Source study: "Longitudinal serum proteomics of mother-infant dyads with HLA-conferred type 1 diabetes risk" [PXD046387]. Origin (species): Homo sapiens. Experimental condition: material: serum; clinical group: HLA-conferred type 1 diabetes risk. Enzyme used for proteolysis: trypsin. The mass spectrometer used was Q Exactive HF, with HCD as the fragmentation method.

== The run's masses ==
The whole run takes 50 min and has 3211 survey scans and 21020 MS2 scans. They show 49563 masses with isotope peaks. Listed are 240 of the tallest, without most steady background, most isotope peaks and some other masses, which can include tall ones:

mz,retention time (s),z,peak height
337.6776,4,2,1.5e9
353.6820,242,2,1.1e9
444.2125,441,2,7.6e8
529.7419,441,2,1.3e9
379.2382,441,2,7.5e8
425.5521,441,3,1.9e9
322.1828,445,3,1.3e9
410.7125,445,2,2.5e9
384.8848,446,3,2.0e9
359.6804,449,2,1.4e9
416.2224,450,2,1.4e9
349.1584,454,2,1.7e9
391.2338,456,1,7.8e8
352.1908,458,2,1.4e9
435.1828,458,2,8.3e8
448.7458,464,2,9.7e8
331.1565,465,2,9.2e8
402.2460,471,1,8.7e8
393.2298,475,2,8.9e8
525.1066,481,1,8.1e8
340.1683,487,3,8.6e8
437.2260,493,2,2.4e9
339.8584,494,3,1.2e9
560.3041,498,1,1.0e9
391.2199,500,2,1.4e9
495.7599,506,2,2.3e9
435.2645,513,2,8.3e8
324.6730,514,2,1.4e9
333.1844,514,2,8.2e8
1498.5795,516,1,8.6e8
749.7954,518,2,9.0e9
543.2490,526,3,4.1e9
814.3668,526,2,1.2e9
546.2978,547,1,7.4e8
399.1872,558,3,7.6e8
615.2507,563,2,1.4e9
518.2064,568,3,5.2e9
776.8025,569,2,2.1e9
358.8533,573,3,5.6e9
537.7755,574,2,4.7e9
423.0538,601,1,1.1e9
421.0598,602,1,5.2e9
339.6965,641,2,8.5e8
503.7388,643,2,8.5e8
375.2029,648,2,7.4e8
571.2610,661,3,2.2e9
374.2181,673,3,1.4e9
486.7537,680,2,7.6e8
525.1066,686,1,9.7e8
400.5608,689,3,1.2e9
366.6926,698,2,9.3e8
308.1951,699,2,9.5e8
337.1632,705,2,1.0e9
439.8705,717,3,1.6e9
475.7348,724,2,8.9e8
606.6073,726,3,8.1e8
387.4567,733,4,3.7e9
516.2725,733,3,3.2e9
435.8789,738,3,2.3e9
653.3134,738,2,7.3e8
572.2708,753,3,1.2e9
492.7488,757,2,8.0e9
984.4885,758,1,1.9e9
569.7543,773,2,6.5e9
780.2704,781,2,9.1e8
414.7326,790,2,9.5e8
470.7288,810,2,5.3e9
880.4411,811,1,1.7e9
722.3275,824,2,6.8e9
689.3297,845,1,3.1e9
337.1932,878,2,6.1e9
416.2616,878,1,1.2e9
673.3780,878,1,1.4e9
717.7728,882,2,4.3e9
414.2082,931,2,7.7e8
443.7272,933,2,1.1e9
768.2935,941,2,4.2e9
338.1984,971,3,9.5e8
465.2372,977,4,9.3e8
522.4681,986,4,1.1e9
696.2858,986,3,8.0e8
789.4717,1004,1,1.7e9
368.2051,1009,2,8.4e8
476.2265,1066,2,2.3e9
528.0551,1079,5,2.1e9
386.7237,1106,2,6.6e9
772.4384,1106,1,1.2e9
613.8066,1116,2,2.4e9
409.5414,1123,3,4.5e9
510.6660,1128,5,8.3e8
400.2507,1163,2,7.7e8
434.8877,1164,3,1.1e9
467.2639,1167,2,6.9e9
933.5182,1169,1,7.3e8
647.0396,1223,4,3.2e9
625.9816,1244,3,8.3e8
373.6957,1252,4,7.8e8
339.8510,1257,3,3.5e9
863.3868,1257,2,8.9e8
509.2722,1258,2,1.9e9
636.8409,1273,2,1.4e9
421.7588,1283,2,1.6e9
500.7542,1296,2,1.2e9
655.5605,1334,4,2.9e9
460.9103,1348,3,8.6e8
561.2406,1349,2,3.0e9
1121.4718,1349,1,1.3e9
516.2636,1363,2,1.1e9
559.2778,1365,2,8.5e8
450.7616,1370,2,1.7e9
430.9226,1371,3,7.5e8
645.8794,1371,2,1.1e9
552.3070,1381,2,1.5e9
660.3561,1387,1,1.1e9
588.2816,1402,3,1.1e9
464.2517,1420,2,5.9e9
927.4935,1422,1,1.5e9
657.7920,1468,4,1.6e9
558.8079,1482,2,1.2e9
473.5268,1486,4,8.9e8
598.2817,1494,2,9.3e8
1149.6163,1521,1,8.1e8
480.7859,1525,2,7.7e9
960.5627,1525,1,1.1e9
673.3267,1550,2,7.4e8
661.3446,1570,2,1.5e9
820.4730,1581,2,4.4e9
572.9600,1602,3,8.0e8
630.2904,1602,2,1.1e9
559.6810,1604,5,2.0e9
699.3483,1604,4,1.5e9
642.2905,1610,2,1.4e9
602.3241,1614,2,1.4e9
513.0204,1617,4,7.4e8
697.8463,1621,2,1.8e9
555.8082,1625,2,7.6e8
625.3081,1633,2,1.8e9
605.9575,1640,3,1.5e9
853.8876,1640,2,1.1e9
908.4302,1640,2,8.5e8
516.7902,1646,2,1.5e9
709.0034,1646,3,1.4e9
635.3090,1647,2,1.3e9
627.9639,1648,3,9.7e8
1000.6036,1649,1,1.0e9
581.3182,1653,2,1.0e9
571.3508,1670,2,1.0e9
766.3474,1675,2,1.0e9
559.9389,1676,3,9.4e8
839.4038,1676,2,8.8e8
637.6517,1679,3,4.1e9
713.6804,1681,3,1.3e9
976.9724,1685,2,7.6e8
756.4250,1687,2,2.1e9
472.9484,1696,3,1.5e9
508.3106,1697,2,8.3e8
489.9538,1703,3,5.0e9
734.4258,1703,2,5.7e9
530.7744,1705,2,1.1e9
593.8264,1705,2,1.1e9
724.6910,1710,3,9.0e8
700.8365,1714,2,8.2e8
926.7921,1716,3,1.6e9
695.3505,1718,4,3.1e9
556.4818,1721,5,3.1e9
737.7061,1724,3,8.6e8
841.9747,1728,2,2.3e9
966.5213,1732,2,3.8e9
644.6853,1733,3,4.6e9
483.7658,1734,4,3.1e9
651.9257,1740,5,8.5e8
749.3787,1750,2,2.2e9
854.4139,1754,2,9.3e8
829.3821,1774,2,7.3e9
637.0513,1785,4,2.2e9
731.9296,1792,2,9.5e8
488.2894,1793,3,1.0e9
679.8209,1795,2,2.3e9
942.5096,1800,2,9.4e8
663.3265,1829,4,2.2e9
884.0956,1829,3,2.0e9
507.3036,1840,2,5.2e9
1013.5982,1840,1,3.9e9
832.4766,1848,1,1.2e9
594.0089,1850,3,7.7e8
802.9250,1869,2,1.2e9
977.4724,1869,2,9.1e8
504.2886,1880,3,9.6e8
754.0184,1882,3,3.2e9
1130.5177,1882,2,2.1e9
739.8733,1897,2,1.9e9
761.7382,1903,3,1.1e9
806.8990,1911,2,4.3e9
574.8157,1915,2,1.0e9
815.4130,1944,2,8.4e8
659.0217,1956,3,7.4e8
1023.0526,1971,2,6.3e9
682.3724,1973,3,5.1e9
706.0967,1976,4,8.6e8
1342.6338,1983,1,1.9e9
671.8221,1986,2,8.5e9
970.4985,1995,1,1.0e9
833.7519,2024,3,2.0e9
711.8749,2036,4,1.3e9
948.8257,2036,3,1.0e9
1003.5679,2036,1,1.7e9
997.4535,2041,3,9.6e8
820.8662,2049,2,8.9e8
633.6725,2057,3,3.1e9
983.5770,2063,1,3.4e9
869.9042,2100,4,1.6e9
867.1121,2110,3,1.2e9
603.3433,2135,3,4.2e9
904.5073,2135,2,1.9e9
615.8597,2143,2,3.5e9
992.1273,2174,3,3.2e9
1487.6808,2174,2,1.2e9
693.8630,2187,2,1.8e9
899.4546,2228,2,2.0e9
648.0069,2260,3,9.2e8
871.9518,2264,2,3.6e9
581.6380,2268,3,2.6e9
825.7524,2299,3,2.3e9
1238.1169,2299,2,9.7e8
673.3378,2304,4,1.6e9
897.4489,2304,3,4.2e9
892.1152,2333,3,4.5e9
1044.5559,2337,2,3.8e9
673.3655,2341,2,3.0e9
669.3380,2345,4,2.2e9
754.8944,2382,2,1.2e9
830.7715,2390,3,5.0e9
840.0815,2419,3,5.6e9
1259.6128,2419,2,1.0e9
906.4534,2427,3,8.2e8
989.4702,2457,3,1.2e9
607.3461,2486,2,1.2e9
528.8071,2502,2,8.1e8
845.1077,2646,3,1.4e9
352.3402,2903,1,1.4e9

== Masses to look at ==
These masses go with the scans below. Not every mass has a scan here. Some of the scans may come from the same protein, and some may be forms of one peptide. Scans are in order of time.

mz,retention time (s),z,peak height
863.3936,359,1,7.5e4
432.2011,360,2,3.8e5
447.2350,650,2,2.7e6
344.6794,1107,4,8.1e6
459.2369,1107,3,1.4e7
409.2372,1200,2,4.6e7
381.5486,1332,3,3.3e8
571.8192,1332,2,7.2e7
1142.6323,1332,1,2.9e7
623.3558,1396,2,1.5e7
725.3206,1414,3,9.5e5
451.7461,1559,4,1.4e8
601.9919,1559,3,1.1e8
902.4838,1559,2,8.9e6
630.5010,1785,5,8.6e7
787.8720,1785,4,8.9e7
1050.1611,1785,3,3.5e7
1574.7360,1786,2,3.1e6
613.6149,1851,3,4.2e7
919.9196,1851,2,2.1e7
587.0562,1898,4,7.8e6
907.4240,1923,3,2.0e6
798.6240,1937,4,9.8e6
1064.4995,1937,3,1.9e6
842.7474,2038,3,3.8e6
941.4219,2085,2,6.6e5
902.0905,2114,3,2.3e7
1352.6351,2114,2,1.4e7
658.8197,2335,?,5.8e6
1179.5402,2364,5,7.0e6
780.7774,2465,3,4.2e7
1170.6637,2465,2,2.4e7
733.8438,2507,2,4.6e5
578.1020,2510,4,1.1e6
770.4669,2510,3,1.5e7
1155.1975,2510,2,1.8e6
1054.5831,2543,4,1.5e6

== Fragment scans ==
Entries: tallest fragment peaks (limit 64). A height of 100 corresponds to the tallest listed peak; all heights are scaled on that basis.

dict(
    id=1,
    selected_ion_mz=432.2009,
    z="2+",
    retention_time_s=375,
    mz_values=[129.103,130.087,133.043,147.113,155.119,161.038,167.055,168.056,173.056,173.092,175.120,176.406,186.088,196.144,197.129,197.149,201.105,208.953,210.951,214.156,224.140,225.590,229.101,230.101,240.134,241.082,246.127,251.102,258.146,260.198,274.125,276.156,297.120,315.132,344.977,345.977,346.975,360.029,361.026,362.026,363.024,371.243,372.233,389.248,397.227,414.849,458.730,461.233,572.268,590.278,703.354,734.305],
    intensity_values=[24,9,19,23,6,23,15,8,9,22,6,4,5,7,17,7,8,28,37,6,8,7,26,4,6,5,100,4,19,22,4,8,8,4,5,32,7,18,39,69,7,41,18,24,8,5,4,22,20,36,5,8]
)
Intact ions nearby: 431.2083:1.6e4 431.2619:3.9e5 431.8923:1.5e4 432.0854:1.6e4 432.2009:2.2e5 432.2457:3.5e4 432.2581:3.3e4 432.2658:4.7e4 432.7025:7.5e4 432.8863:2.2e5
Fragment ions: 147.11 -> y1 +K | 276.16 -> y2 +E | 461.23 -> y4 +GQ | 590.28 -> y5 +E | 703.35 -> y6 +I | 274.13 -> b2 +C[Carbamidomethyl]I | 129.10 -> y1-18 | 130.09 -> y1-17 | 258.15 -> y2-18 | 572.27 -> y5-18 | 133.04 -> a1 | 246.13 -> a2 | 297.12 -> EGQ-18 internal | 315.13 -> EGQ internal
Proposed peptides:
* C[Carbamidomethyl]IEGQEK (confident, 99%)

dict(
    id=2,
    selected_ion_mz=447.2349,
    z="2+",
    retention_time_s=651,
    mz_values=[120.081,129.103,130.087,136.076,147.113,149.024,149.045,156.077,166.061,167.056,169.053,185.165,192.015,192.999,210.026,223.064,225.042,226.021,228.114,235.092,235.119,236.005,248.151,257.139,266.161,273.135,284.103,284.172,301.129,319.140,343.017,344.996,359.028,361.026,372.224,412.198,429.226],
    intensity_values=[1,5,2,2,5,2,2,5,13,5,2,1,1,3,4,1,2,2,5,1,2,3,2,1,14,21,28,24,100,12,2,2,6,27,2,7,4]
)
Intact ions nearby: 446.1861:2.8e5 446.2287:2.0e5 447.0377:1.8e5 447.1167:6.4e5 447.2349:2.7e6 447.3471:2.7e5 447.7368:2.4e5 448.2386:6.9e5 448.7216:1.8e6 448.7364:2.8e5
Fragment ions: 147.11 -> y1 +K | 372.22 -> y3 +PQ | 235.12 -> b2 +HP | 129.10 -> y1-18 | 130.09 -> y1-17
Proposed peptides:
* HPTWPQK (probable, 85%)

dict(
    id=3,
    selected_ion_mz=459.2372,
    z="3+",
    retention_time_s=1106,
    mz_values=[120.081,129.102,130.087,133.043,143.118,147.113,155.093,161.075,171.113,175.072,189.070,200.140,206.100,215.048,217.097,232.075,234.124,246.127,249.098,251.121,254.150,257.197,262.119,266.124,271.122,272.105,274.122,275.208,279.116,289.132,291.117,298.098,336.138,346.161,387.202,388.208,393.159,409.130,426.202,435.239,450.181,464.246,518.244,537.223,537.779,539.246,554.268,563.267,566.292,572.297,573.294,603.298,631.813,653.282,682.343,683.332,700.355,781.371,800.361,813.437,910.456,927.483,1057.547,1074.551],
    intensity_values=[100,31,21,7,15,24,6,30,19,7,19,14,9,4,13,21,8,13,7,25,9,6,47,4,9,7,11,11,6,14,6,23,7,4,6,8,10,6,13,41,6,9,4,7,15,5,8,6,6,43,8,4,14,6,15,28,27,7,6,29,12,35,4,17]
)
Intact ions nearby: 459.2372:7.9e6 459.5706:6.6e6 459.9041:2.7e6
Fragment ions: 147.11 -> y1 +K | 275.21 -> y2 +K | 435.24 -> y3 +C[Carbamidomethyl] | 572.30 -> y4 +H | 700.36 -> y5 +Q | 813.44 -> y6 +I | 927.48 -> y7 +N | 464.25 -> y7^2 | 1074.55 -> y8 +F | 537.78 -> y8^2 | 603.30 -> y9^2 +M | 631.81 -> y10^2 +G | 171.11 -> b2 +LG | 563.27 -> b5 +MFN | 129.10 -> y1-18 | 130.09 -> y1-17 | 257.20 -> y2-18 | 683.33 -> y5-17 | 910.46 -> y7-17 | 143.12 -> a2 | 161.08 -> GM-28 internal | 189.07 -> GM internal | 234.12 -> FN-28 internal | 251.12 -> MF-28 internal | 262.12 -> FN internal | 266.12 -> QH internal | 279.12 -> MF internal | 289.13 -> C[Carbamidomethyl]K internal | 298.10 -> HC[Carbamidomethyl] internal | 336.14 -> GMF internal | 393.16 -> MFN internal | 450.18 -> GMFN internal | 120.08 -> imm. F | 133.04 -> imm. C(cam)
Proposed peptides:
* LGMFNIQHC[Carbamidomethyl]KK (confident, 99%)

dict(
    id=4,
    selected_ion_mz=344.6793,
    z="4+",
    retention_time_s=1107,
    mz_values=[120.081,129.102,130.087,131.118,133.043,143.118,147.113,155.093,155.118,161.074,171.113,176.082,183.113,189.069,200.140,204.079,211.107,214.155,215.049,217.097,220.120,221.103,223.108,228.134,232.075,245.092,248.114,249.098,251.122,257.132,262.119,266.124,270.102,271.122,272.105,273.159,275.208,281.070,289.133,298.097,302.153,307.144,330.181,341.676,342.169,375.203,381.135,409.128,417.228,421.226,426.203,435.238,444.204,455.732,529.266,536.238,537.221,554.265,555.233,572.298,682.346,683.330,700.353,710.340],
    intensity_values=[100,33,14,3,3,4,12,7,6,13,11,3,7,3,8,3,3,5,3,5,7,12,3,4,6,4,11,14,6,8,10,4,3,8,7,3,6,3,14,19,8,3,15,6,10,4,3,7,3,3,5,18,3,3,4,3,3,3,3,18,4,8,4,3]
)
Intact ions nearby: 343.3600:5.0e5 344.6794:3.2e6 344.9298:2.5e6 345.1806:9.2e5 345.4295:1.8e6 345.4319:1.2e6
Same neutral mass as scan 3, in a different charge state and at about the same time. Shared peaks include that scan's b2, y1, y2, y3, y4 and y5.
Fragment ions: 147.11 -> y1 +K | 275.21 -> y2 +K | 435.24 -> y3 +C[Carbamidomethyl] | 572.30 -> y4 +H | 700.35 -> y5 +Q | 171.11 -> b2 +LG | 302.15 -> b3 +M | 129.10 -> y1-18 | 130.09 -> y1-17 | 417.23 -> y3-18 | 683.33 -> y5-17 | 342.17 -> y5-17^2 | 455.73 -> y7-17^2 | 529.27 -> y8-17^2 | 143.12 -> a2 | 161.07 -> GM-28 internal | 189.07 -> GM internal | 200.14 -> NI-28 internal | 228.13 -> NI internal | 262.12 -> FN internal | 266.12 -> QH internal | 270.10 -> HC[Carbamidomethyl]-28 internal | 289.13 -> C[Carbamidomethyl]K internal | 298.10 -> HC[Carbamidomethyl] internal | 375.20 -> FNI internal | 120.08 -> imm. F | 133.04 -> imm. C(cam)
Proposed peptides:
* LGMFNIQHC[Carbamidomethyl]KK (confident, 99%)

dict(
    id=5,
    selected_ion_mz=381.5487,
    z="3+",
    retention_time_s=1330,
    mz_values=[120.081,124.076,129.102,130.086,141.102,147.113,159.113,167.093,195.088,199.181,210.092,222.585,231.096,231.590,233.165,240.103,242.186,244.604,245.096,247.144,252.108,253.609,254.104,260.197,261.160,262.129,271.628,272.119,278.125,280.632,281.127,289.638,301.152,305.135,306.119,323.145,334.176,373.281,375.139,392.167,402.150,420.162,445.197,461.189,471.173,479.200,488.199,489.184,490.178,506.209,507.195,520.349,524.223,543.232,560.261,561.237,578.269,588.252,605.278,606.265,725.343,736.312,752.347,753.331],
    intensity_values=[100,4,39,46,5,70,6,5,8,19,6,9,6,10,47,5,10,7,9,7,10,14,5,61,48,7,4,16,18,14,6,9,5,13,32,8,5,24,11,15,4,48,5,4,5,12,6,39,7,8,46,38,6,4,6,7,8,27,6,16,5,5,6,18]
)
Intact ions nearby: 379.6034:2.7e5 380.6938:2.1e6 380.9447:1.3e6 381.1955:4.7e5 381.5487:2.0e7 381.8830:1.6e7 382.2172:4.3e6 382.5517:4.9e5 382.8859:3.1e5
Fragment ions: 147.11 -> y1 +K | 260.20 -> y2 +I | 373.28 -> y3 +L | 520.35 -> y4 +F | 323.15 -> b3 +QGH | 524.22 -> b5 +NS | 129.10 -> y1-18 | 130.09 -> y1-17 | 242.19 -> y2-18 | 305.14 -> b3-18 | 306.12 -> b3-17 | 420.16 -> b4-17 | 210.09 -> b4-18^2 | 506.21 -> b5-18 | 507.20 -> b5-17 | 253.61 -> b5-18^2 | 254.10 -> b5-17^2 | 605.28 -> b6-18 | 606.27 -> b6-17 | 752.35 -> b7-18 | 753.33 -> b7-17 | 167.09 -> GH-28 internal | 195.09 -> GH internal | 233.17 -> FL-28 internal | 247.14 -> VF internal | 252.11 -> HN internal | 261.16 -> FL internal | 301.15 -> NSV internal | 334.18 -> SVF internal | 120.08 -> imm. F
Proposed peptides:
* QGHNSVFLIK (confident, 99%)

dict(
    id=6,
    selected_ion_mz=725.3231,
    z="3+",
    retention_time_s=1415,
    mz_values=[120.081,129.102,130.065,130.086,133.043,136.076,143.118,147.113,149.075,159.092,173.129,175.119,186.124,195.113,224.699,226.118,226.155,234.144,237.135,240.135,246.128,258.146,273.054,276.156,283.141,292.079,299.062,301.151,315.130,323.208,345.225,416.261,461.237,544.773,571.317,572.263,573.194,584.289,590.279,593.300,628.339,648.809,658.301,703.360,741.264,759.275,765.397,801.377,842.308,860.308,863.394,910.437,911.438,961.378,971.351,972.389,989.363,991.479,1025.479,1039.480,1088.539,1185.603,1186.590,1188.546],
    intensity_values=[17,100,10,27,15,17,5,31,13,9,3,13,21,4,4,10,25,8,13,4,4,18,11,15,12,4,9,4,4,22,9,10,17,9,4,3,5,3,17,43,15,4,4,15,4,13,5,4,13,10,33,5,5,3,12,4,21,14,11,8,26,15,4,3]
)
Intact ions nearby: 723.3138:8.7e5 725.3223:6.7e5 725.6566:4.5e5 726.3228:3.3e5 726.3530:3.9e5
Against scan 1, this peptide measures about 1310.56 Da heavier. The peaks in common include scan 1's y1, y2, y4, y5 and y6.
Fragment ions: 147.11 -> y1 +K | 276.16 -> y2 +E | 461.24 -> y4 +GQ | 590.28 -> y5 +E | 703.36 -> y6 +I | 863.39 -> y7 +C[Carbamidomethyl] | 991.48 -> y8 +K | 1088.54 -> y9 +P | 544.77 -> y9^2 | 1185.60 -> y10 +P | 593.30 -> y10^2 | 801.38 -> y13^2 +WTE | 273.05 -> b2 +C[Pyro-carbamidomethyl]E | 573.19 -> b5 +DGK | 759.28 -> b6 +W | 860.31 -> b7 +T | 989.36 -> b8 +E | 129.10 -> y1-18 | 130.09 -> y1-17 | 258.15 -> y2-18 | 572.26 -> y5-18 | 584.29 -> y10-18^2 | 648.81 -> y11-18^2 | 741.26 -> b6-18 | 842.31 -> b7-18 | 971.35 -> b8-18 | 186.12 -> GK internal | 195.11 -> PP internal | 226.16 -> PK internal | 301.15 -> DGK internal | 315.13 -> EGQ internal | 323.21 -> PPK internal | 133.04 -> imm. C(cam) | 159.09 -> imm. W
Proposed peptides:
* C[Pyro-carbamidomethyl]EDGKWTEPPKC[Carbamidomethyl]IEGQEK (likely, 75%)

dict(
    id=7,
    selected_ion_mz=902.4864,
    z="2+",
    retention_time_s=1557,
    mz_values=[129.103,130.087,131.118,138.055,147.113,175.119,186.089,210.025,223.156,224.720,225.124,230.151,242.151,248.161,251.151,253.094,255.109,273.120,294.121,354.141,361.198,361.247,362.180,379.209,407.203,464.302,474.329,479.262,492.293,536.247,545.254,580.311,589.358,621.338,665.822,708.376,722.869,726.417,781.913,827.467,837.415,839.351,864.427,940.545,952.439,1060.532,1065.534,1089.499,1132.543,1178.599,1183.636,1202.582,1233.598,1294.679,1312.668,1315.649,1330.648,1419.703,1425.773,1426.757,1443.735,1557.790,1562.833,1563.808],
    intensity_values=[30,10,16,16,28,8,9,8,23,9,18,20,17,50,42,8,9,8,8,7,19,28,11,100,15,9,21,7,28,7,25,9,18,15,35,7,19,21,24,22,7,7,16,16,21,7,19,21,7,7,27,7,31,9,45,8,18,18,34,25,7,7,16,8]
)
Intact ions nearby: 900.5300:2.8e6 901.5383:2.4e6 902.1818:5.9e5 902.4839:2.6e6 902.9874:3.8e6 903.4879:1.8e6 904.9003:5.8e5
Fragment ions: 147.11 -> y1 +K | 248.16 -> y2 +T | 361.25 -> y3 +I | 474.33 -> y4 +I | 589.36 -> y5 +D | 726.42 -> y6 +H | 827.47 -> y7 +T | 940.55 -> y8 +L | 1183.64 -> y10 +NE | 1312.67 -> y11 +E | 1425.77 -> y12 +L | 1562.83 -> y13 +H | 781.91 -> y13^2 | 242.15 -> b2 +LQ | 379.21 -> b3 +H | 492.29 -> b4 +L | 621.34 -> b5 +E | 864.43 -> b7 +NE | 1330.65 -> b11 | 665.82 -> b11^2 | 1443.74 -> b12 +I | 129.10 -> y1-18 | 130.09 -> y1-17 | 230.15 -> y2-18 | 1294.68 -> y11-18 | 837.42 -> y14-17^2 | 225.12 -> b2-17 | 361.20 -> b3-18 | 362.18 -> b3-17 | 1060.53 -> b9-18 | 464.30 -> a4 | 223.16 -> HL-28 internal | 251.15 -> HL internal | 253.09 -> HD internal | 354.14 -> THD internal | 479.26 -> HDII internal
Proposed peptides:
* LQHLENELTHDIITK (confident, 99%)
Likely also present: GQSISVTSIRPC[Carbamidomethyl]AAETQ, 2+, precursor 902.95. Ions: 186.09 -> b2 | 273.12 -> b3 | 1132.54 -> y10 | 1233.60 -> y11 | 1419.70 -> y13

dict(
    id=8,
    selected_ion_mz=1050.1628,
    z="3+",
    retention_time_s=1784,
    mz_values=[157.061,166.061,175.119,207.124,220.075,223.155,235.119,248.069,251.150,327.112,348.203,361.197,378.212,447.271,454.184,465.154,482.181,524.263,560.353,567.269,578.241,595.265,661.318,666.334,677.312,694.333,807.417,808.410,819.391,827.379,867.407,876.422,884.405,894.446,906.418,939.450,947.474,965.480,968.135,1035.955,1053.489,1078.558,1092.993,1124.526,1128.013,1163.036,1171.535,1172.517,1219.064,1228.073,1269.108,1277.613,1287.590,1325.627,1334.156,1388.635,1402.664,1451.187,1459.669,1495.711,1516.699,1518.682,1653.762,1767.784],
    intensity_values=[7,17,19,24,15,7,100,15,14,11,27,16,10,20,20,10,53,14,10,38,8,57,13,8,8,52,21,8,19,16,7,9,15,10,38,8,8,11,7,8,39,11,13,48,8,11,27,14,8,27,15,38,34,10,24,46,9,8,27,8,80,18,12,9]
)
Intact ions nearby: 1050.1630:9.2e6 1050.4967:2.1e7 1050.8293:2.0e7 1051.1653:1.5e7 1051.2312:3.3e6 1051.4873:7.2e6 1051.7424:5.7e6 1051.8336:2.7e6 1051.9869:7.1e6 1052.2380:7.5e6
Fragment ions: 175.12 -> y1 +R | 361.20 -> y2 +W | 524.26 -> y3 +Y | 661.32 -> y4 +H | 819.39 -> y6 +GT | 906.42 -> y7 +S | 1053.49 -> y8 +F | 1124.53 -> y9 +A | 1287.59 -> y10 +Y | 1388.64 -> y11 +T | 1459.67 -> y12 +A | 1516.70 -> y13 +G | 1653.76 -> y14 +H | 827.38 -> y14^2 | 1767.78 -> y15 +N | 884.41 -> y15^2 | 1035.96 -> y18^2 +TSD | 1128.01 -> y20^2 +AL | 1171.54 -> y21^2 +S | 1228.07 -> y22^2 +L | 1277.61 -> y23^2 +V | 1334.16 -> y24^2 +L | 1402.66 -> y25^2 +H | 1451.19 -> y26^2 +P | 248.07 -> b2 +C[Carbamidomethyl]S | 482.18 -> b4 +PH | 595.27 -> b5 +L | 694.33 -> b6 +V | 807.42 -> b7 +L | 894.45 -> b8 +S | 965.48 -> b9 +A | 1078.56 -> b10 +L | 1495.71 -> b14 | 1163.04 -> y21-17^2 | 1219.06 -> y22-18^2 | 1269.11 -> y23-17^2 | 1325.63 -> y24-17^2 | 327.11 -> b3-18 | 947.47 -> b9-18 | 220.08 -> a2 | 454.18 -> a4 | 567.27 -> a5 | 666.33 -> a6 | 207.12 -> PH-28 internal | 223.16 -> HL-28 internal | 235.12 -> PH internal | 251.15 -> HL internal | 348.20 -> PHL internal | 447.27 -> PHLV internal | 560.35 -> PHLVL internal
Proposed peptides:
* C[Carbamidomethyl]SPHLVLSALTSDNHGATYAFSGTHYWR (confident, 99%)

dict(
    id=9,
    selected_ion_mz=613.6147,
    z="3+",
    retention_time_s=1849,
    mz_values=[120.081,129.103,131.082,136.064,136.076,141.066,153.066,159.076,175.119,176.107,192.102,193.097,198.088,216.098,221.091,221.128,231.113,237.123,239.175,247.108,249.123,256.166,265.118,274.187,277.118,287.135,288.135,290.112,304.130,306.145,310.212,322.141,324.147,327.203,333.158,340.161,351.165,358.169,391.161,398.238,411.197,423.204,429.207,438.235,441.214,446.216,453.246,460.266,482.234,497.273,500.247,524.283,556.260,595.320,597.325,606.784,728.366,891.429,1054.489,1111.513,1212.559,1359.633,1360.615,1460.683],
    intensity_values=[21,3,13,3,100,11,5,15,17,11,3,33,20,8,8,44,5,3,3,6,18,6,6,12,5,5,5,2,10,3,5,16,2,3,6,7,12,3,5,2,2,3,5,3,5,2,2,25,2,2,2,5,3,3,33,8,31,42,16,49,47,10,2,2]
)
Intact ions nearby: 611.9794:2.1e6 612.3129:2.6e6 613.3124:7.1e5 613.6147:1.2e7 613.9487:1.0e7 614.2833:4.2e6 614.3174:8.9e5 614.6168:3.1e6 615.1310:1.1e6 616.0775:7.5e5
Fragment ions: 175.12 -> y1 +R | 274.19 -> y2 +V | 460.27 -> y3 +W | 597.33 -> y4 +H | 728.37 -> y5 +M | 891.43 -> y6 +Y | 446.22 -> y6^2 | 1054.49 -> y7 +Y | 1111.51 -> y8 +G | 556.26 -> y8^2 | 1212.56 -> y9 +T | 606.78 -> y9^2 | 1359.63 -> y10 +F | 1460.68 -> y11 +T | 159.08 -> b2 +AS | 216.10 -> b3 +G | 141.07 -> b2-18 | 198.09 -> b3-18 | 131.08 -> a2 | 193.10 -> GY-28 internal | 221.09 -> GY internal | 221.13 -> TF-28 internal | 231.11 -> TF-18 internal | 237.12 -> YT-28 internal | 247.11 -> YT-18 internal | 249.12 -> TF internal | 265.12 -> YT internal | 288.14 -> FTG-18 internal | 304.13 -> GYT-18 internal | 306.15 -> FTG internal | 322.14 -> GYT internal | 324.15 -> HW internal | 120.08 -> imm. F | 136.08 -> imm. Y
Proposed peptides:
* ASGYTFTGYYMHWVR (confident, 99%)

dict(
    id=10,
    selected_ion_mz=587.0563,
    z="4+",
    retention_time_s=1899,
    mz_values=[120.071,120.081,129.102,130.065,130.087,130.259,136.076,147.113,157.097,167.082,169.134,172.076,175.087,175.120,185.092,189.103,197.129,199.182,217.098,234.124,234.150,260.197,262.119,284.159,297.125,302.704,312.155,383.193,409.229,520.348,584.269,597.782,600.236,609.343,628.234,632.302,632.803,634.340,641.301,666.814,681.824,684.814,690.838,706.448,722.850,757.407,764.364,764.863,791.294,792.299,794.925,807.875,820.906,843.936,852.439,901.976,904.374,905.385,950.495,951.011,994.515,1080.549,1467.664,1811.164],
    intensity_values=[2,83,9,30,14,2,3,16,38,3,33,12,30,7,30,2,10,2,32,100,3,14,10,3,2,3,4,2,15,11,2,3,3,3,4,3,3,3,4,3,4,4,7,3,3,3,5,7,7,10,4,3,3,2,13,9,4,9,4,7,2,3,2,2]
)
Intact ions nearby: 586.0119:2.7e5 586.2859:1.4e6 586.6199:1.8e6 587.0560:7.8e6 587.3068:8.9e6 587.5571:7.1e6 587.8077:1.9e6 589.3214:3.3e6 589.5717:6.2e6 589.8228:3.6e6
Relative to scan 5, the neutral mass is about 1202.57 Da heavier. Recurring here: that scan's y1, y2 and y4.
Fragment ions: 147.11 -> y1 +K | 260.20 -> y2 +I | 520.35 -> y4 +FL | 706.45 -> y6 +SV | 794.93 -> y14^2 | 852.44 -> y15^2 +D | 901.98 -> y16^2 +V | 950.50 -> y17^2 +P | 262.12 -> b2 +NF | 129.10 -> y1-18 | 130.09 -> y1-17 | 843.94 -> y15-17^2 | 234.12 -> a2 | 157.10 -> PS-28 internal | 167.08 -> PS-18 internal | 169.13 -> PV-28 internal | 185.09 -> PS internal | 197.13 -> PV internal | 284.16 -> SPV internal | 312.16 -> PVD internal | 383.19 -> PVDA internal | 120.08 -> imm. F
Proposed peptides:
* NFPSPVDAAFRQGHN[Deamidated]SVFLIK (likely, 65%)
* NFPSPVDAAFRQ[Deamidated]GHNSVFLIK (unlikely, 20%)
The fragments leave the site open.

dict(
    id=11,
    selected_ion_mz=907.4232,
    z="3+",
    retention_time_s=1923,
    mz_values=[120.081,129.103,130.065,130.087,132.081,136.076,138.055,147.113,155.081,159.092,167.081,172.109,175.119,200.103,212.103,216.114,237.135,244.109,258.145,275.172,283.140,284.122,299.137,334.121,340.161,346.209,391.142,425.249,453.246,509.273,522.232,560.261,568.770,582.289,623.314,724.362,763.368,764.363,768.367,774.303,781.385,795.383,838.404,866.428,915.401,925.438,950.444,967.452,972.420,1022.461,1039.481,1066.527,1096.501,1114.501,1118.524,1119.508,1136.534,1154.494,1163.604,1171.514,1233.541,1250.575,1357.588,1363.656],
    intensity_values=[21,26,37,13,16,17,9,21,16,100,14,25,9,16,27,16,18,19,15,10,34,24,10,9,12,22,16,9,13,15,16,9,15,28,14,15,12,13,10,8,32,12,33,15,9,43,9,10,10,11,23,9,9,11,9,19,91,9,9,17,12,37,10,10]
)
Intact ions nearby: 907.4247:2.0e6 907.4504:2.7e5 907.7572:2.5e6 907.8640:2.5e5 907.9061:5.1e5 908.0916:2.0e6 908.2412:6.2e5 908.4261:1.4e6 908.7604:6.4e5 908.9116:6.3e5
Fragment ions: 147.11 -> y1 +K | 275.17 -> y2 +Q | 346.21 -> y3 +A | 509.27 -> y4 +Y | 623.31 -> y5 +N | 724.36 -> y6 +T | 838.40 -> y8 +GG | 925.44 -> y9 +S | 1039.48 -> y10 +N | 1136.53 -> y11 +P | 568.77 -> y11^2 | 1250.58 -> y12 +N | 1363.66 -> y13 +I | 200.10 -> b2 +QA | 781.39 -> b8 | 1114.50 -> b10 +WM[Oxidation] | 1171.51 -> b11 +G | 1357.59 -> b12 +W | 129.10 -> y1-18 | 130.09 -> y1-17 | 258.15 -> y2-17 | 1022.46 -> y10-17 | 1118.52 -> y11-18 | 1119.51 -> y11-17 | 560.26 -> y11-17^2 | 1233.54 -> y12-17 | 522.23 -> b6-17 | 763.37 -> b8-18 | 764.36 -> b8-17 | 950.44 -> b9-17 | 1154.49 -> b11-17 | 172.11 -> a2 | 155.08 -> PG internal | 212.10 -> NP internal | 216.11 -> GW-28 internal | 244.11 -> GW internal | 283.14 -> PGQ internal | 299.14 -> PNS internal | 334.12 -> WM[Oxidation] internal | 340.16 -> PGQG internal | 391.14 -> WM[Oxidation]G internal | 453.25 -> PGQGL internal | 582.29 -> PGQGLE internal | 136.08 -> imm. Y | 159.09 -> imm. W
Proposed peptides:
* QAPGQGLEWM[Oxidation]GWINPNSGGTNYAQK (confident, 99%)

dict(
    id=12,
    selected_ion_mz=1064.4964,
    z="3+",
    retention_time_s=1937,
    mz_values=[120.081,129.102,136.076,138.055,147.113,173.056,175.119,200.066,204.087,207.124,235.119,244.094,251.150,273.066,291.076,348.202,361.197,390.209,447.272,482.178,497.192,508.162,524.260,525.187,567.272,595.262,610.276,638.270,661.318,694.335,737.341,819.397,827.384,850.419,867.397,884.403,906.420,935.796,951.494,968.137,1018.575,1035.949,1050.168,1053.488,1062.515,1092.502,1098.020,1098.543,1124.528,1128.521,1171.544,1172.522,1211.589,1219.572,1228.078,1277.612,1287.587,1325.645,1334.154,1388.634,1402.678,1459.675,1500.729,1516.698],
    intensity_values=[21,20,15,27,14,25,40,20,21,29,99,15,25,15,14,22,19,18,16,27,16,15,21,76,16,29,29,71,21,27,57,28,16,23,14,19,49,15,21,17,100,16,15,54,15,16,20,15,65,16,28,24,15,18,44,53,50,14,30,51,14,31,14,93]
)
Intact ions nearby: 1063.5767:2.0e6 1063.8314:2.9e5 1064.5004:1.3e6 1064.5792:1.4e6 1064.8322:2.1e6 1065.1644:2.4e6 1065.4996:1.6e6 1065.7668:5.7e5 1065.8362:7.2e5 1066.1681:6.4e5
Against scan 8, this peptide measures about 43.00 Da heavier. Shared peaks include that scan's y14^2, y15^2, y18^2, y21^2, y22^2, y23^2, y24^2 and y25^2. Shifted by that mass: that scan's b2 to 291.08, b4 to 525.19, b5 to 638.27, b6 to 737.34, b7 to 850.42.
Fragment ions: 175.12 -> y1 +R | 361.20 -> y2 +W | 524.26 -> y3 +Y | 661.32 -> y4 +H | 819.40 -> y6 +GT | 906.42 -> y7 +S | 1053.49 -> y8 +F | 1124.53 -> y9 +A | 1287.59 -> y10 +Y | 1388.63 -> y11 +T | 1459.68 -> y12 +A | 1516.70 -> y13 +G | 827.38 -> y14^2 +H | 884.40 -> y15^2 +N | 1035.95 -> y18^2 +TSD | 1092.50 -> y19^2 +L | 1171.54 -> y21^2 +SA | 1228.08 -> y22^2 +L | 1277.61 -> y23^2 +V | 1334.15 -> y24^2 +L | 1402.68 -> y25^2 +H | 291.08 -> b2 +[Carbamyl]-C[Carbamidomethyl]S | 525.19 -> b4 +PH | 638.27 -> b5 +L | 737.34 -> b6 +V | 850.42 -> b7 +L | 1219.57 -> y22-17^2 | 1325.65 -> y24-17^2 | 273.07 -> b2-18 | 497.19 -> a4 | 610.28 -> a5 | 207.12 -> PH-28 internal | 235.12 -> PH internal | 251.15 -> HL internal | 348.20 -> PHL internal | 447.27 -> PHLV internal | 120.08 -> imm. F | 136.08 -> imm. Y
Proposed peptides:
* [Carbamyl]-C[Carbamidomethyl]SPHLVLSALTSDNHGATYAFSGTHYWR (probable, 90%)

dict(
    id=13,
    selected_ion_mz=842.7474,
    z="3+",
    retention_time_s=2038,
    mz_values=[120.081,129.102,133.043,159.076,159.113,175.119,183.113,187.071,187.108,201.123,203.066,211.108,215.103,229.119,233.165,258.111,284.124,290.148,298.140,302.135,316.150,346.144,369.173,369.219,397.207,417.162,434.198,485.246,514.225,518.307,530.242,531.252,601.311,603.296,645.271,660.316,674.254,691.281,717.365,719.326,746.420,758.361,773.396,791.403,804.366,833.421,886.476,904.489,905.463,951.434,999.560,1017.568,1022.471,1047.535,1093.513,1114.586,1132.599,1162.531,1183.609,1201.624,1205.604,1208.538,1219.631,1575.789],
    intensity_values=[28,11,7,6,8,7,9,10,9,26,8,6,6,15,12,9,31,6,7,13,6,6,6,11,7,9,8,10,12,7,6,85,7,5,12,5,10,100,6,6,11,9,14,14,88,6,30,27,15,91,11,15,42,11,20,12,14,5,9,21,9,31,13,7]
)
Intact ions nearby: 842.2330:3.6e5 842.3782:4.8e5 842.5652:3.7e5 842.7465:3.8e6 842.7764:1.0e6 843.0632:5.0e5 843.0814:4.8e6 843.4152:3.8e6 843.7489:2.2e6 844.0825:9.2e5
Fragment ions: 175.12 -> y1 +R | 290.15 -> y2 +S[Formyl] | 434.20 -> y4 +GS | 531.25 -> y5 +P | 691.28 -> y6 +C[Carbamidomethyl] | 346.14 -> y6^2 | 804.37 -> y7 +I | 951.43 -> y8 +F | 1022.47 -> y9 +A | 1093.51 -> y10 +A | 1208.54 -> y11 +D | 229.12 -> b2 +EV | 791.40 -> b8 | 904.49 -> b9 +I | 1017.57 -> b10 +L | 1132.60 -> b11 +D | 1219.63 -> b12 +S | 717.37 -> b14^2 +VD | 1575.79 -> b16 +AA | 514.23 -> y5-17 | 674.25 -> y6-17 | 211.11 -> b2-18 | 369.17 -> b4-18 | 660.32 -> b7-18 | 773.40 -> b8-18 | 886.48 -> b9-18 | 999.56 -> b10-18 | 1114.59 -> b11-18 | 1201.62 -> b12-18 | 601.31 -> b12-18^2 | 201.12 -> a2 | 159.08 -> GT internal | 159.11 -> SV-28 internal | 187.07 -> DA internal | 187.11 -> SV internal | 203.07 -> DS internal | 215.10 -> VD internal | 258.11 -> DAA internal | 284.12 -> DSV-18 internal | 298.14 -> LDS-18 internal | 302.14 -> DSV internal | 316.15 -> LDS internal | 417.16 -> DSVD internal | 518.31 -> PHGII internal | 120.08 -> imm. F | 133.04 -> imm. C(cam)
Proposed peptides:
* EVGTPHGIILDSVDAAFIC[Carbamidomethyl]PGSS[Formyl]R (likely, 70%)
* EVGTPHGIILDSVDAAFIC[Carbamidomethyl]PGS[Formyl]SR (unlikely, 15%)
The fragments leave the site open.

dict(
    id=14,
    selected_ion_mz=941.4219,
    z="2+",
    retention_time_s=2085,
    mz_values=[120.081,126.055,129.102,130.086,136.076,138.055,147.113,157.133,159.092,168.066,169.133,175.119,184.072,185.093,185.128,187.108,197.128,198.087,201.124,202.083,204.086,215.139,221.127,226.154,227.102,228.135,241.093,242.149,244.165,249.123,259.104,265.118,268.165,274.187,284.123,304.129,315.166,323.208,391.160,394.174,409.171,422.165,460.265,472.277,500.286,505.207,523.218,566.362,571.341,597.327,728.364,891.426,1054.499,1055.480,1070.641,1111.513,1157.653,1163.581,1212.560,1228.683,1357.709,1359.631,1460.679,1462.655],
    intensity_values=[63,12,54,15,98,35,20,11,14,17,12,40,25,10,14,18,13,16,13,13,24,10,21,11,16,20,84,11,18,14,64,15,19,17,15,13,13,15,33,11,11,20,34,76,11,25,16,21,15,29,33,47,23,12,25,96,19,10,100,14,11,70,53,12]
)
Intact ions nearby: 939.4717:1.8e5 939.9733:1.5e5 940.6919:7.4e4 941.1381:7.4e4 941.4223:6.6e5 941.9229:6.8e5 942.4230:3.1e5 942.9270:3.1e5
Relative to scan 9, this peptide measures about 43.01 Da heavier. The peaks in common include that scan's y4, y5, y6, y7, y8, y9, y10 and y11. Shifted by that mass: that scan's b2 to 202.08, b3 to 259.10.
Fragment ions: 175.12 -> y1 +R | 274.19 -> y2 +V | 460.27 -> y3 +W | 597.33 -> y4 +H | 728.36 -> y5 +M | 891.43 -> y6 +Y | 1054.50 -> y7 +Y | 1111.51 -> y8 +G | 1212.56 -> y9 +T | 1359.63 -> y10 +F | 1460.68 -> y11 +T | 202.08 -> b2 +[Carbamyl]-AS | 259.10 -> b3 +G | 422.17 -> b4 +Y | 523.22 -> b5 +T | 184.07 -> b2-18 | 241.09 -> b3-18 | 505.21 -> b5-18 | 394.17 -> a4 | 221.13 -> TF-28 internal | 249.12 -> TF internal | 265.12 -> YT internal | 409.17 -> SGYT internal | 120.08 -> imm. F | 136.08 -> imm. Y | 159.09 -> imm. W
Proposed peptides:
* [Carbamyl]-ASGYTFTGYYMHWVR (probable, 90%)

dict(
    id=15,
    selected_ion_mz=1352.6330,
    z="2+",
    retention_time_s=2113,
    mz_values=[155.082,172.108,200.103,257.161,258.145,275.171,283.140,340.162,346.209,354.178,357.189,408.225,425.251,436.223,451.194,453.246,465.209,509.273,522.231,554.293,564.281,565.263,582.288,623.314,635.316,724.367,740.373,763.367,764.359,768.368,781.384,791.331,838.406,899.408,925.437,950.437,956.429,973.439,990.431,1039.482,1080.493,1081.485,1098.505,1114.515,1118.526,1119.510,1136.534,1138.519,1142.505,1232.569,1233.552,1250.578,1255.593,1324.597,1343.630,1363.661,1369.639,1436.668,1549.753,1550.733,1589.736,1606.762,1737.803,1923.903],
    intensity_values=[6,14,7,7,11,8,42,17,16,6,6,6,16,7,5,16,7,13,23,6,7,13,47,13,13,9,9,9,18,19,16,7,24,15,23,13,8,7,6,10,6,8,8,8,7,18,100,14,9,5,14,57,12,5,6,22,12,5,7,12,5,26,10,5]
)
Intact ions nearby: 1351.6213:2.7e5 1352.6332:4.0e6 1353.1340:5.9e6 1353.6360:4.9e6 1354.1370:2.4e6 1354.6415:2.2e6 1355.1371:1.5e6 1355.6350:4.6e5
Relative to scan 11, the neutral mass is about 16.00 Da lighter. Shared peaks include that scan's y5, y6, y8, y9, y10, y11, y12 and y13. Moved by the same mass: scan 11's b10 to 1098.51.
Fragment ions: 275.17 -> y2 +QK | 346.21 -> y3 +A | 509.27 -> y4 +Y | 623.31 -> y5 +N | 724.37 -> y6 +T | 838.41 -> y8 +GG | 925.44 -> y9 +S | 1039.48 -> y10 +N | 1136.53 -> y11 +P | 1250.58 -> y12 +N | 1363.66 -> y13 +I | 1549.75 -> y14 +W | 1606.76 -> y15 +G | 1737.80 -> y16 +M | 200.10 -> b2 +QA | 354.18 -> b4 +PG | 781.38 -> b8 | 1098.51 -> b10 +WM | 257.16 -> y2-18 | 258.15 -> y2-17 | 1118.53 -> y11-18 | 1119.51 -> y11-17 | 1232.57 -> y12-18 | 1233.55 -> y12-17 | 1589.74 -> y15-17 | 465.21 -> b5-17 | 522.23 -> b6-17 | 635.32 -> b7-17 | 763.37 -> b8-18 | 764.36 -> b8-17 | 950.44 -> b9-17 | 1080.49 -> b10-18 | 1081.49 -> b10-17 | 1436.67 -> b13-18 | 1550.73 -> b14-18 | 172.11 -> a2 | 1343.63 -> p-18^2 | 155.08 -> PG internal | 283.14 -> PGQ internal | 340.16 -> PGQG internal | 453.25 -> PGQGL internal | 582.29 -> PGQGLE internal
Proposed peptides:
* QAPGQGLEWMGWINPNSGGTNYAQK (confident, 99%)

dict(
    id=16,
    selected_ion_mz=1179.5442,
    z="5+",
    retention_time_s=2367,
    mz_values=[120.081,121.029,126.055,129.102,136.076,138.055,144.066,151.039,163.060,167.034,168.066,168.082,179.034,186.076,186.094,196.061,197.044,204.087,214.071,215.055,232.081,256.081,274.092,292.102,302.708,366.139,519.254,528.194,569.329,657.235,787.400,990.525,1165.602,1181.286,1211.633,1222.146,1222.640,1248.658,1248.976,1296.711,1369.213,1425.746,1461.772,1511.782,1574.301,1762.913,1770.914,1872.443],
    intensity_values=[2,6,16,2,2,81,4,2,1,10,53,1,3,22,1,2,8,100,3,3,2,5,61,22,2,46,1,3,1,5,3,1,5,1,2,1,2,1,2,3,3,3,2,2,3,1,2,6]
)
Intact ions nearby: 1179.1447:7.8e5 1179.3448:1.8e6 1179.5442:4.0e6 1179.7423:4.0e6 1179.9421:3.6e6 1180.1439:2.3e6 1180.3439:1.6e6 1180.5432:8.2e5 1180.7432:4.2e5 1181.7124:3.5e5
Fragment ions: -
Proposed peptides: no confident match

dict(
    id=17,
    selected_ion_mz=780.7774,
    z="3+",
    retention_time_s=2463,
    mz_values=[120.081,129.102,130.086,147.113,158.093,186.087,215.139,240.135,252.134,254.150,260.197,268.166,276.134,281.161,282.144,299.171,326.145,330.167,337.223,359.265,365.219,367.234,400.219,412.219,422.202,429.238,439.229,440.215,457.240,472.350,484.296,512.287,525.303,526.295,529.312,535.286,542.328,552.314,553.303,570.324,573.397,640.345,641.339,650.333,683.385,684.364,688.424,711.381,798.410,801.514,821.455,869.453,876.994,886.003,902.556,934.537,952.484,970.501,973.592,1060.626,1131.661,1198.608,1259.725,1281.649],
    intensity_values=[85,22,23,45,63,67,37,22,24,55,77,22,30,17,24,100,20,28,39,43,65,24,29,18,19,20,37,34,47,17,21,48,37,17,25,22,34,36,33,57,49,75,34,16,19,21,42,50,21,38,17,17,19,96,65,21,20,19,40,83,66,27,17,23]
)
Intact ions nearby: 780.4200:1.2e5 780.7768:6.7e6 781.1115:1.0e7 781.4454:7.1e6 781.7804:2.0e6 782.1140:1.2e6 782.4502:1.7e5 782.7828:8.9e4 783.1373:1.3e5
Fragment ions: 147.11 -> y1 +K | 260.20 -> y2 +L | 359.27 -> y3 +V | 472.35 -> y4 +L | 573.40 -> y5 +T | 688.42 -> y6 +D | 801.51 -> y7 +L | 902.56 -> y8 +T | 973.59 -> y9 +A | 1060.63 -> y10 +S | 1131.66 -> y11 +A | 1259.73 -> y12 +Q | 886.00 -> y17^2 | 186.09 -> b2 +NA | 299.17 -> b3 +L | 400.22 -> b4 +T | 457.24 -> b5 +G | 570.32 -> b6 +L | 821.46 -> b9 +PPG | 934.54 -> b10 +L | 129.10 -> y1-18 | 130.09 -> y1-17 | 876.99 -> y17-18^2 | 281.16 -> b3-18 | 282.14 -> b3-17 | 439.23 -> b5-18 | 440.22 -> b5-17 | 552.31 -> b6-18 | 553.30 -> b6-17 | 158.09 -> a2 | 542.33 -> a6 | 215.14 -> LT internal | 252.13 -> PPG internal | 268.17 -> GLP internal | 276.13 -> FQ internal | 330.17 -> TLD internal | 365.22 -> GLPP internal | 429.24 -> DTLV internal | 512.29 -> PPGLF internal | 640.35 -> PPGLFQ internal | 120.08 -> imm. F
Proposed peptides:
* NALTGLPPGLFQASATLDTLVLK (confident, 99%)

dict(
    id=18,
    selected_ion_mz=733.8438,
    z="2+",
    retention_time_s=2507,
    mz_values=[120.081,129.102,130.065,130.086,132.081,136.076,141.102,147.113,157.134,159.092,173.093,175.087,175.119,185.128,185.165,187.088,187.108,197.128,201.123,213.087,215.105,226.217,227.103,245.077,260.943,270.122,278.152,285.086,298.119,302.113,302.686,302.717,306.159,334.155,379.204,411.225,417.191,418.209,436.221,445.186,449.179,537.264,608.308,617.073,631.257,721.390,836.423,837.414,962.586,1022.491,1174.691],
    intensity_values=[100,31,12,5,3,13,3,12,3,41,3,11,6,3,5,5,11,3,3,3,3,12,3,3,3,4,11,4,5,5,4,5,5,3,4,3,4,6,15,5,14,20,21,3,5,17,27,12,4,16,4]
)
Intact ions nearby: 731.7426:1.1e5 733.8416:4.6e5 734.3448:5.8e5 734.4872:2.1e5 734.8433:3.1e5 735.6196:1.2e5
Fragment ions: 147.11 -> y1 +K | 278.15 -> y2 +M | 379.20 -> y3 +T | 436.22 -> y4 +G | 537.26 -> y5 +T | 608.31 -> y6 +A | 721.39 -> y7 +L | 836.42 -> y8 +D | 1022.49 -> y9 +W | 298.12 -> b2 +[Glu->pyro-Glu]-EW | 445.19 -> b3 +F | 631.26 -> b4 +W | 129.10 -> y1-18 | 130.09 -> y1-17 | 418.21 -> y4-18 | 270.12 -> a2 | 417.19 -> a3 | 157.13 -> LA-28 internal | 173.09 -> AT internal | 185.13 -> LA internal | 302.11 -> WD internal | 306.16 -> WF-28 internal | 334.16 -> WF internal | 449.18 -> FWD internal | 120.08 -> imm. F | 159.09 -> imm. W
Proposed peptides:
* [Glu->pyro-Glu]-EWFWDLATGTMK (likely, 75%)

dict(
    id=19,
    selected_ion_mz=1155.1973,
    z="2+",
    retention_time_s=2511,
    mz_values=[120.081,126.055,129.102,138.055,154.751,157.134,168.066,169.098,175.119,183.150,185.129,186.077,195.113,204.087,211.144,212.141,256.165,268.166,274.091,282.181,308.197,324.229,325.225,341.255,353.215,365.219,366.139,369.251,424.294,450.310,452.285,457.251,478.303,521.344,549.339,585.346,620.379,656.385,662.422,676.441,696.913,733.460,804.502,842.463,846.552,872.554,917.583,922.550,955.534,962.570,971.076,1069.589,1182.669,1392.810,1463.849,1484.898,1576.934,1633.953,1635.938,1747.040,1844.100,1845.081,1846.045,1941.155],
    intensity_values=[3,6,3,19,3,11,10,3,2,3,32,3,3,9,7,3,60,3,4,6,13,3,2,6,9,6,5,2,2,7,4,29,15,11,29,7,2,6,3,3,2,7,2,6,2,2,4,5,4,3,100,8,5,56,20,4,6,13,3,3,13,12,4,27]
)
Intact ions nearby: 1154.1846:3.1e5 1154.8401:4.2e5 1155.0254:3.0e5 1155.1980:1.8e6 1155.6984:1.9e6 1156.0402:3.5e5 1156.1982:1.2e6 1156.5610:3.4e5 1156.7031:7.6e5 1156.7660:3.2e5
Fragment ions: 175.12 -> y1 +R | 457.25 -> y4 +PQG | 585.35 -> y5 +K | 656.39 -> y6 +A | 842.46 -> y7 +W | 1069.59 -> y9 +NL | 1182.67 -> y10 +L | 1392.81 -> y12 +PL | 696.91 -> y12^2 | 1463.85 -> y13 +A | 1576.93 -> y14 +L | 1633.95 -> y15 +G | 1747.04 -> y16 +L | 1844.10 -> y17 +P | 922.55 -> y17^2 | 1941.16 -> y18 +P | 971.08 -> y18^2 | 185.13 -> b2 +AL | 256.17 -> b3 +A | 369.25 -> b4 +L | 676.44 -> b7 +PPL | 733.46 -> b8 +G | 846.55 -> b9 +L | 917.58 -> b10 +A | 962.57 -> y18-17^2 | 157.13 -> a2 | 341.26 -> a4 | 169.10 -> AP internal | 183.15 -> LP-28 internal | 195.11 -> PP internal | 211.14 -> LP internal | 268.17 -> PLG internal | 282.18 -> ALP internal | 308.20 -> LPP internal | 324.23 -> PLL internal | 365.22 -> PPLG internal | 452.29 -> PLGLA internal | 478.30 -> PPLGL internal | 549.34 -> PPLGLA internal
Proposed peptides:
* ALALPPLGLAPLLNLWAKPQGR (confident, 99%)

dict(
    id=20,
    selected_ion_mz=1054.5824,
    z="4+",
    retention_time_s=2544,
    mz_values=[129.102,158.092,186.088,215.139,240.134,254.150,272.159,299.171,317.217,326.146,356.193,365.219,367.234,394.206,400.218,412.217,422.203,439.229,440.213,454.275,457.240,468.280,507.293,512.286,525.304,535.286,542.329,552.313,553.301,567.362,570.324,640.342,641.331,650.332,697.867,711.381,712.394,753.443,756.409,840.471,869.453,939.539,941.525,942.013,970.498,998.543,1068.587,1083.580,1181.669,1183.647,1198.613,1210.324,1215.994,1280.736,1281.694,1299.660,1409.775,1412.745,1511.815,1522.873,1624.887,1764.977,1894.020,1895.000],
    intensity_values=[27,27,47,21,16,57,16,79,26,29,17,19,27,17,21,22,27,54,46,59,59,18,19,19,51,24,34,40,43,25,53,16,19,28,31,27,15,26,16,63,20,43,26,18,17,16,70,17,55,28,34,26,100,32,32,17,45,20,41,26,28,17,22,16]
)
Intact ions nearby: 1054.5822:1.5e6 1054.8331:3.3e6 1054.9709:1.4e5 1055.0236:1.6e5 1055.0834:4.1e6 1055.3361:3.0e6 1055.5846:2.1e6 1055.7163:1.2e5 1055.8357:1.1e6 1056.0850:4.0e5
Against scan 17, the neutral mass is about 1874.99 Da heavier. Shared peaks include that scan's b2, b3, b4, b5 and b6.
Fragment ions: 317.22 -> y3 +GLK | 454.28 -> y4 +H | 567.36 -> y5 +L | 753.44 -> y6 +W | 840.47 -> y7 +S | 939.54 -> y8 +V | 1068.59 -> y9 +E | 1181.67 -> y10 +L | 1280.74 -> y11 +V | 1409.78 -> y12 +E | 1522.87 -> y13 +L | 1764.98 -> y15 +NQ | 1894.02 -> y16 +E | 712.39 -> y18^3 +LK | 1183.65 -> y32^3 | 1215.99 -> y33^3 +P | 186.09 -> b2 +NA | 299.17 -> b3 +L | 400.22 -> b4 +T | 457.24 -> b5 +G | 570.32 -> b6 +L | 129.10 -> y1-18 | 439.23 -> b5-18 | 440.21 -> b5-17 | 552.31 -> b6-18 | 553.30 -> b6-17 | 158.09 -> a2 | 542.33 -> a6 | 215.14 -> LT internal | 254.15 -> LTG-18 internal | 272.16 -> LTG internal | 356.19 -> NQL internal | 365.22 -> GLPP internal | 512.29 -> PPGLF internal | 640.34 -> PPGLFQ internal
Proposed peptides:
* NALTGLPPGLFQASATLDTLVLKENQLEVLEVSWLHGLK (confident, 99%)

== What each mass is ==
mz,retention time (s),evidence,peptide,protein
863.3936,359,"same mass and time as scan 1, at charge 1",C[Carbamidomethyl]IEGQEK,F13B
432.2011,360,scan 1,C[Carbamidomethyl]IEGQEK,F13B
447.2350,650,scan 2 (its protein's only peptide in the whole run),HPTWPQK,COL18A1 (rests on one peptide)
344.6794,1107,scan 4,LGMFNIQHC[Carbamidomethyl]KK,SERPINA1
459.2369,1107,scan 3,LGMFNIQHC[Carbamidomethyl]KK,SERPINA1
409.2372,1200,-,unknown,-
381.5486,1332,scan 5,QGHNSVFLIK,HPX
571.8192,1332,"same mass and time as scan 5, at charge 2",QGHNSVFLIK,HPX
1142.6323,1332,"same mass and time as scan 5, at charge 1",QGHNSVFLIK,HPX
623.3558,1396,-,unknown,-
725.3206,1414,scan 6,C[Pyro-carbamidomethyl]EDGKWTEPPKC[Carbamidomethyl]IEGQEK (uncertain),"F13B, if the peptide is right"
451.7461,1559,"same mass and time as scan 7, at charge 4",LQHLENELTHDIITK,SERPINA1
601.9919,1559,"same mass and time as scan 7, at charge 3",LQHLENELTHDIITK,SERPINA1
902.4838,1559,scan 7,LQHLENELTHDIITK,SERPINA1
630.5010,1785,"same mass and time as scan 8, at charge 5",C[Carbamidomethyl]SPHLVLSALTSDNHGATYAFSGTHYWR,HPX
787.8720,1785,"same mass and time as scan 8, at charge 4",C[Carbamidomethyl]SPHLVLSALTSDNHGATYAFSGTHYWR,HPX
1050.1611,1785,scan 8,C[Carbamidomethyl]SPHLVLSALTSDNHGATYAFSGTHYWR,HPX
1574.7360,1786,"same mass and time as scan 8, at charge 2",C[Carbamidomethyl]SPHLVLSALTSDNHGATYAFSGTHYWR,HPX
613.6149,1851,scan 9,ASGYTFTGYYMHWVR,IGHV1-2
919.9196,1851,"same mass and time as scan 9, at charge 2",ASGYTFTGYYMHWVR,IGHV1-2
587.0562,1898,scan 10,NFPSPVDAAFRQGHN[Deamidated]SVFLIK (site uncertain),HPX
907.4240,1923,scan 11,QAPGQGLEWM[Oxidation]GWINPNSGGTNYAQK,IGHV1-2
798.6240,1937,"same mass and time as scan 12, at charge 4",[Carbamyl]-C[Carbamidomethyl]SPHLVLSALTSDNHGATYAFSGTHYWR,HPX
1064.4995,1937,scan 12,[Carbamyl]-C[Carbamidomethyl]SPHLVLSALTSDNHGATYAFSGTHYWR,HPX
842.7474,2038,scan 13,EVGTPHGIILDSVDAAFIC[Carbamidomethyl]PGSS[Formyl]R (site uncertain),HPX
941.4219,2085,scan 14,[Carbamyl]-ASGYTFTGYYMHWVR,IGHV1-2
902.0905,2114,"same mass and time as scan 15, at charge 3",QAPGQGLEWMGWINPNSGGTNYAQK,IGHV1-2
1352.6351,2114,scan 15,QAPGQGLEWMGWINPNSGGTNYAQK,IGHV1-2
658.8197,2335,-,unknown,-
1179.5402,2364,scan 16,unknown,-
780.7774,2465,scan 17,NALTGLPPGLFQASATLDTLVLK,LRG1
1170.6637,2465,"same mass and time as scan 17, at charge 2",NALTGLPPGLFQASATLDTLVLK,LRG1
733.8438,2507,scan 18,[Glu->pyro-Glu]-EWFWDLATGTMK (uncertain),"HPX, if the peptide is right"
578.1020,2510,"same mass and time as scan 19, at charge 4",ALALPPLGLAPLLNLWAKPQGR,SHBG
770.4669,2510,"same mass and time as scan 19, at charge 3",ALALPPLGLAPLLNLWAKPQGR,SHBG
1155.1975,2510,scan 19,ALALPPLGLAPLLNLWAKPQGR,SHBG
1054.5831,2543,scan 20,NALTGLPPGLFQASATLDTLVLKENQLEVLEVSWLHGLK,LRG1

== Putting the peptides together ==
- Scans 3, 4 and 7: 2 peptides of Alpha-1-antitrypsin (SERPINA1, P01009). These scans cover residues 248-258 and 284-298 of its 418 residues.
- Scans 5, 8, 10, 12 and 13: 4 peptides of Hemopexin (HPX, P02790). These scans cover residues 92-112, 257-284 and 348-371 of its 462 residues. Scan 18 may belong here too.
- Scans 9, 11, 14 and 15: 2 peptides of Immunoglobulin heavy variable 1-2 (IGHV1-2, P23083). These scans cover residues 43-82 of its 117 residues.
- Scans 17 and 20: 2 peptides of Leucine-rich alpha-2-glycoprotein (LRG1, P02750). These scans cover residues 126-164 of its 347 residues.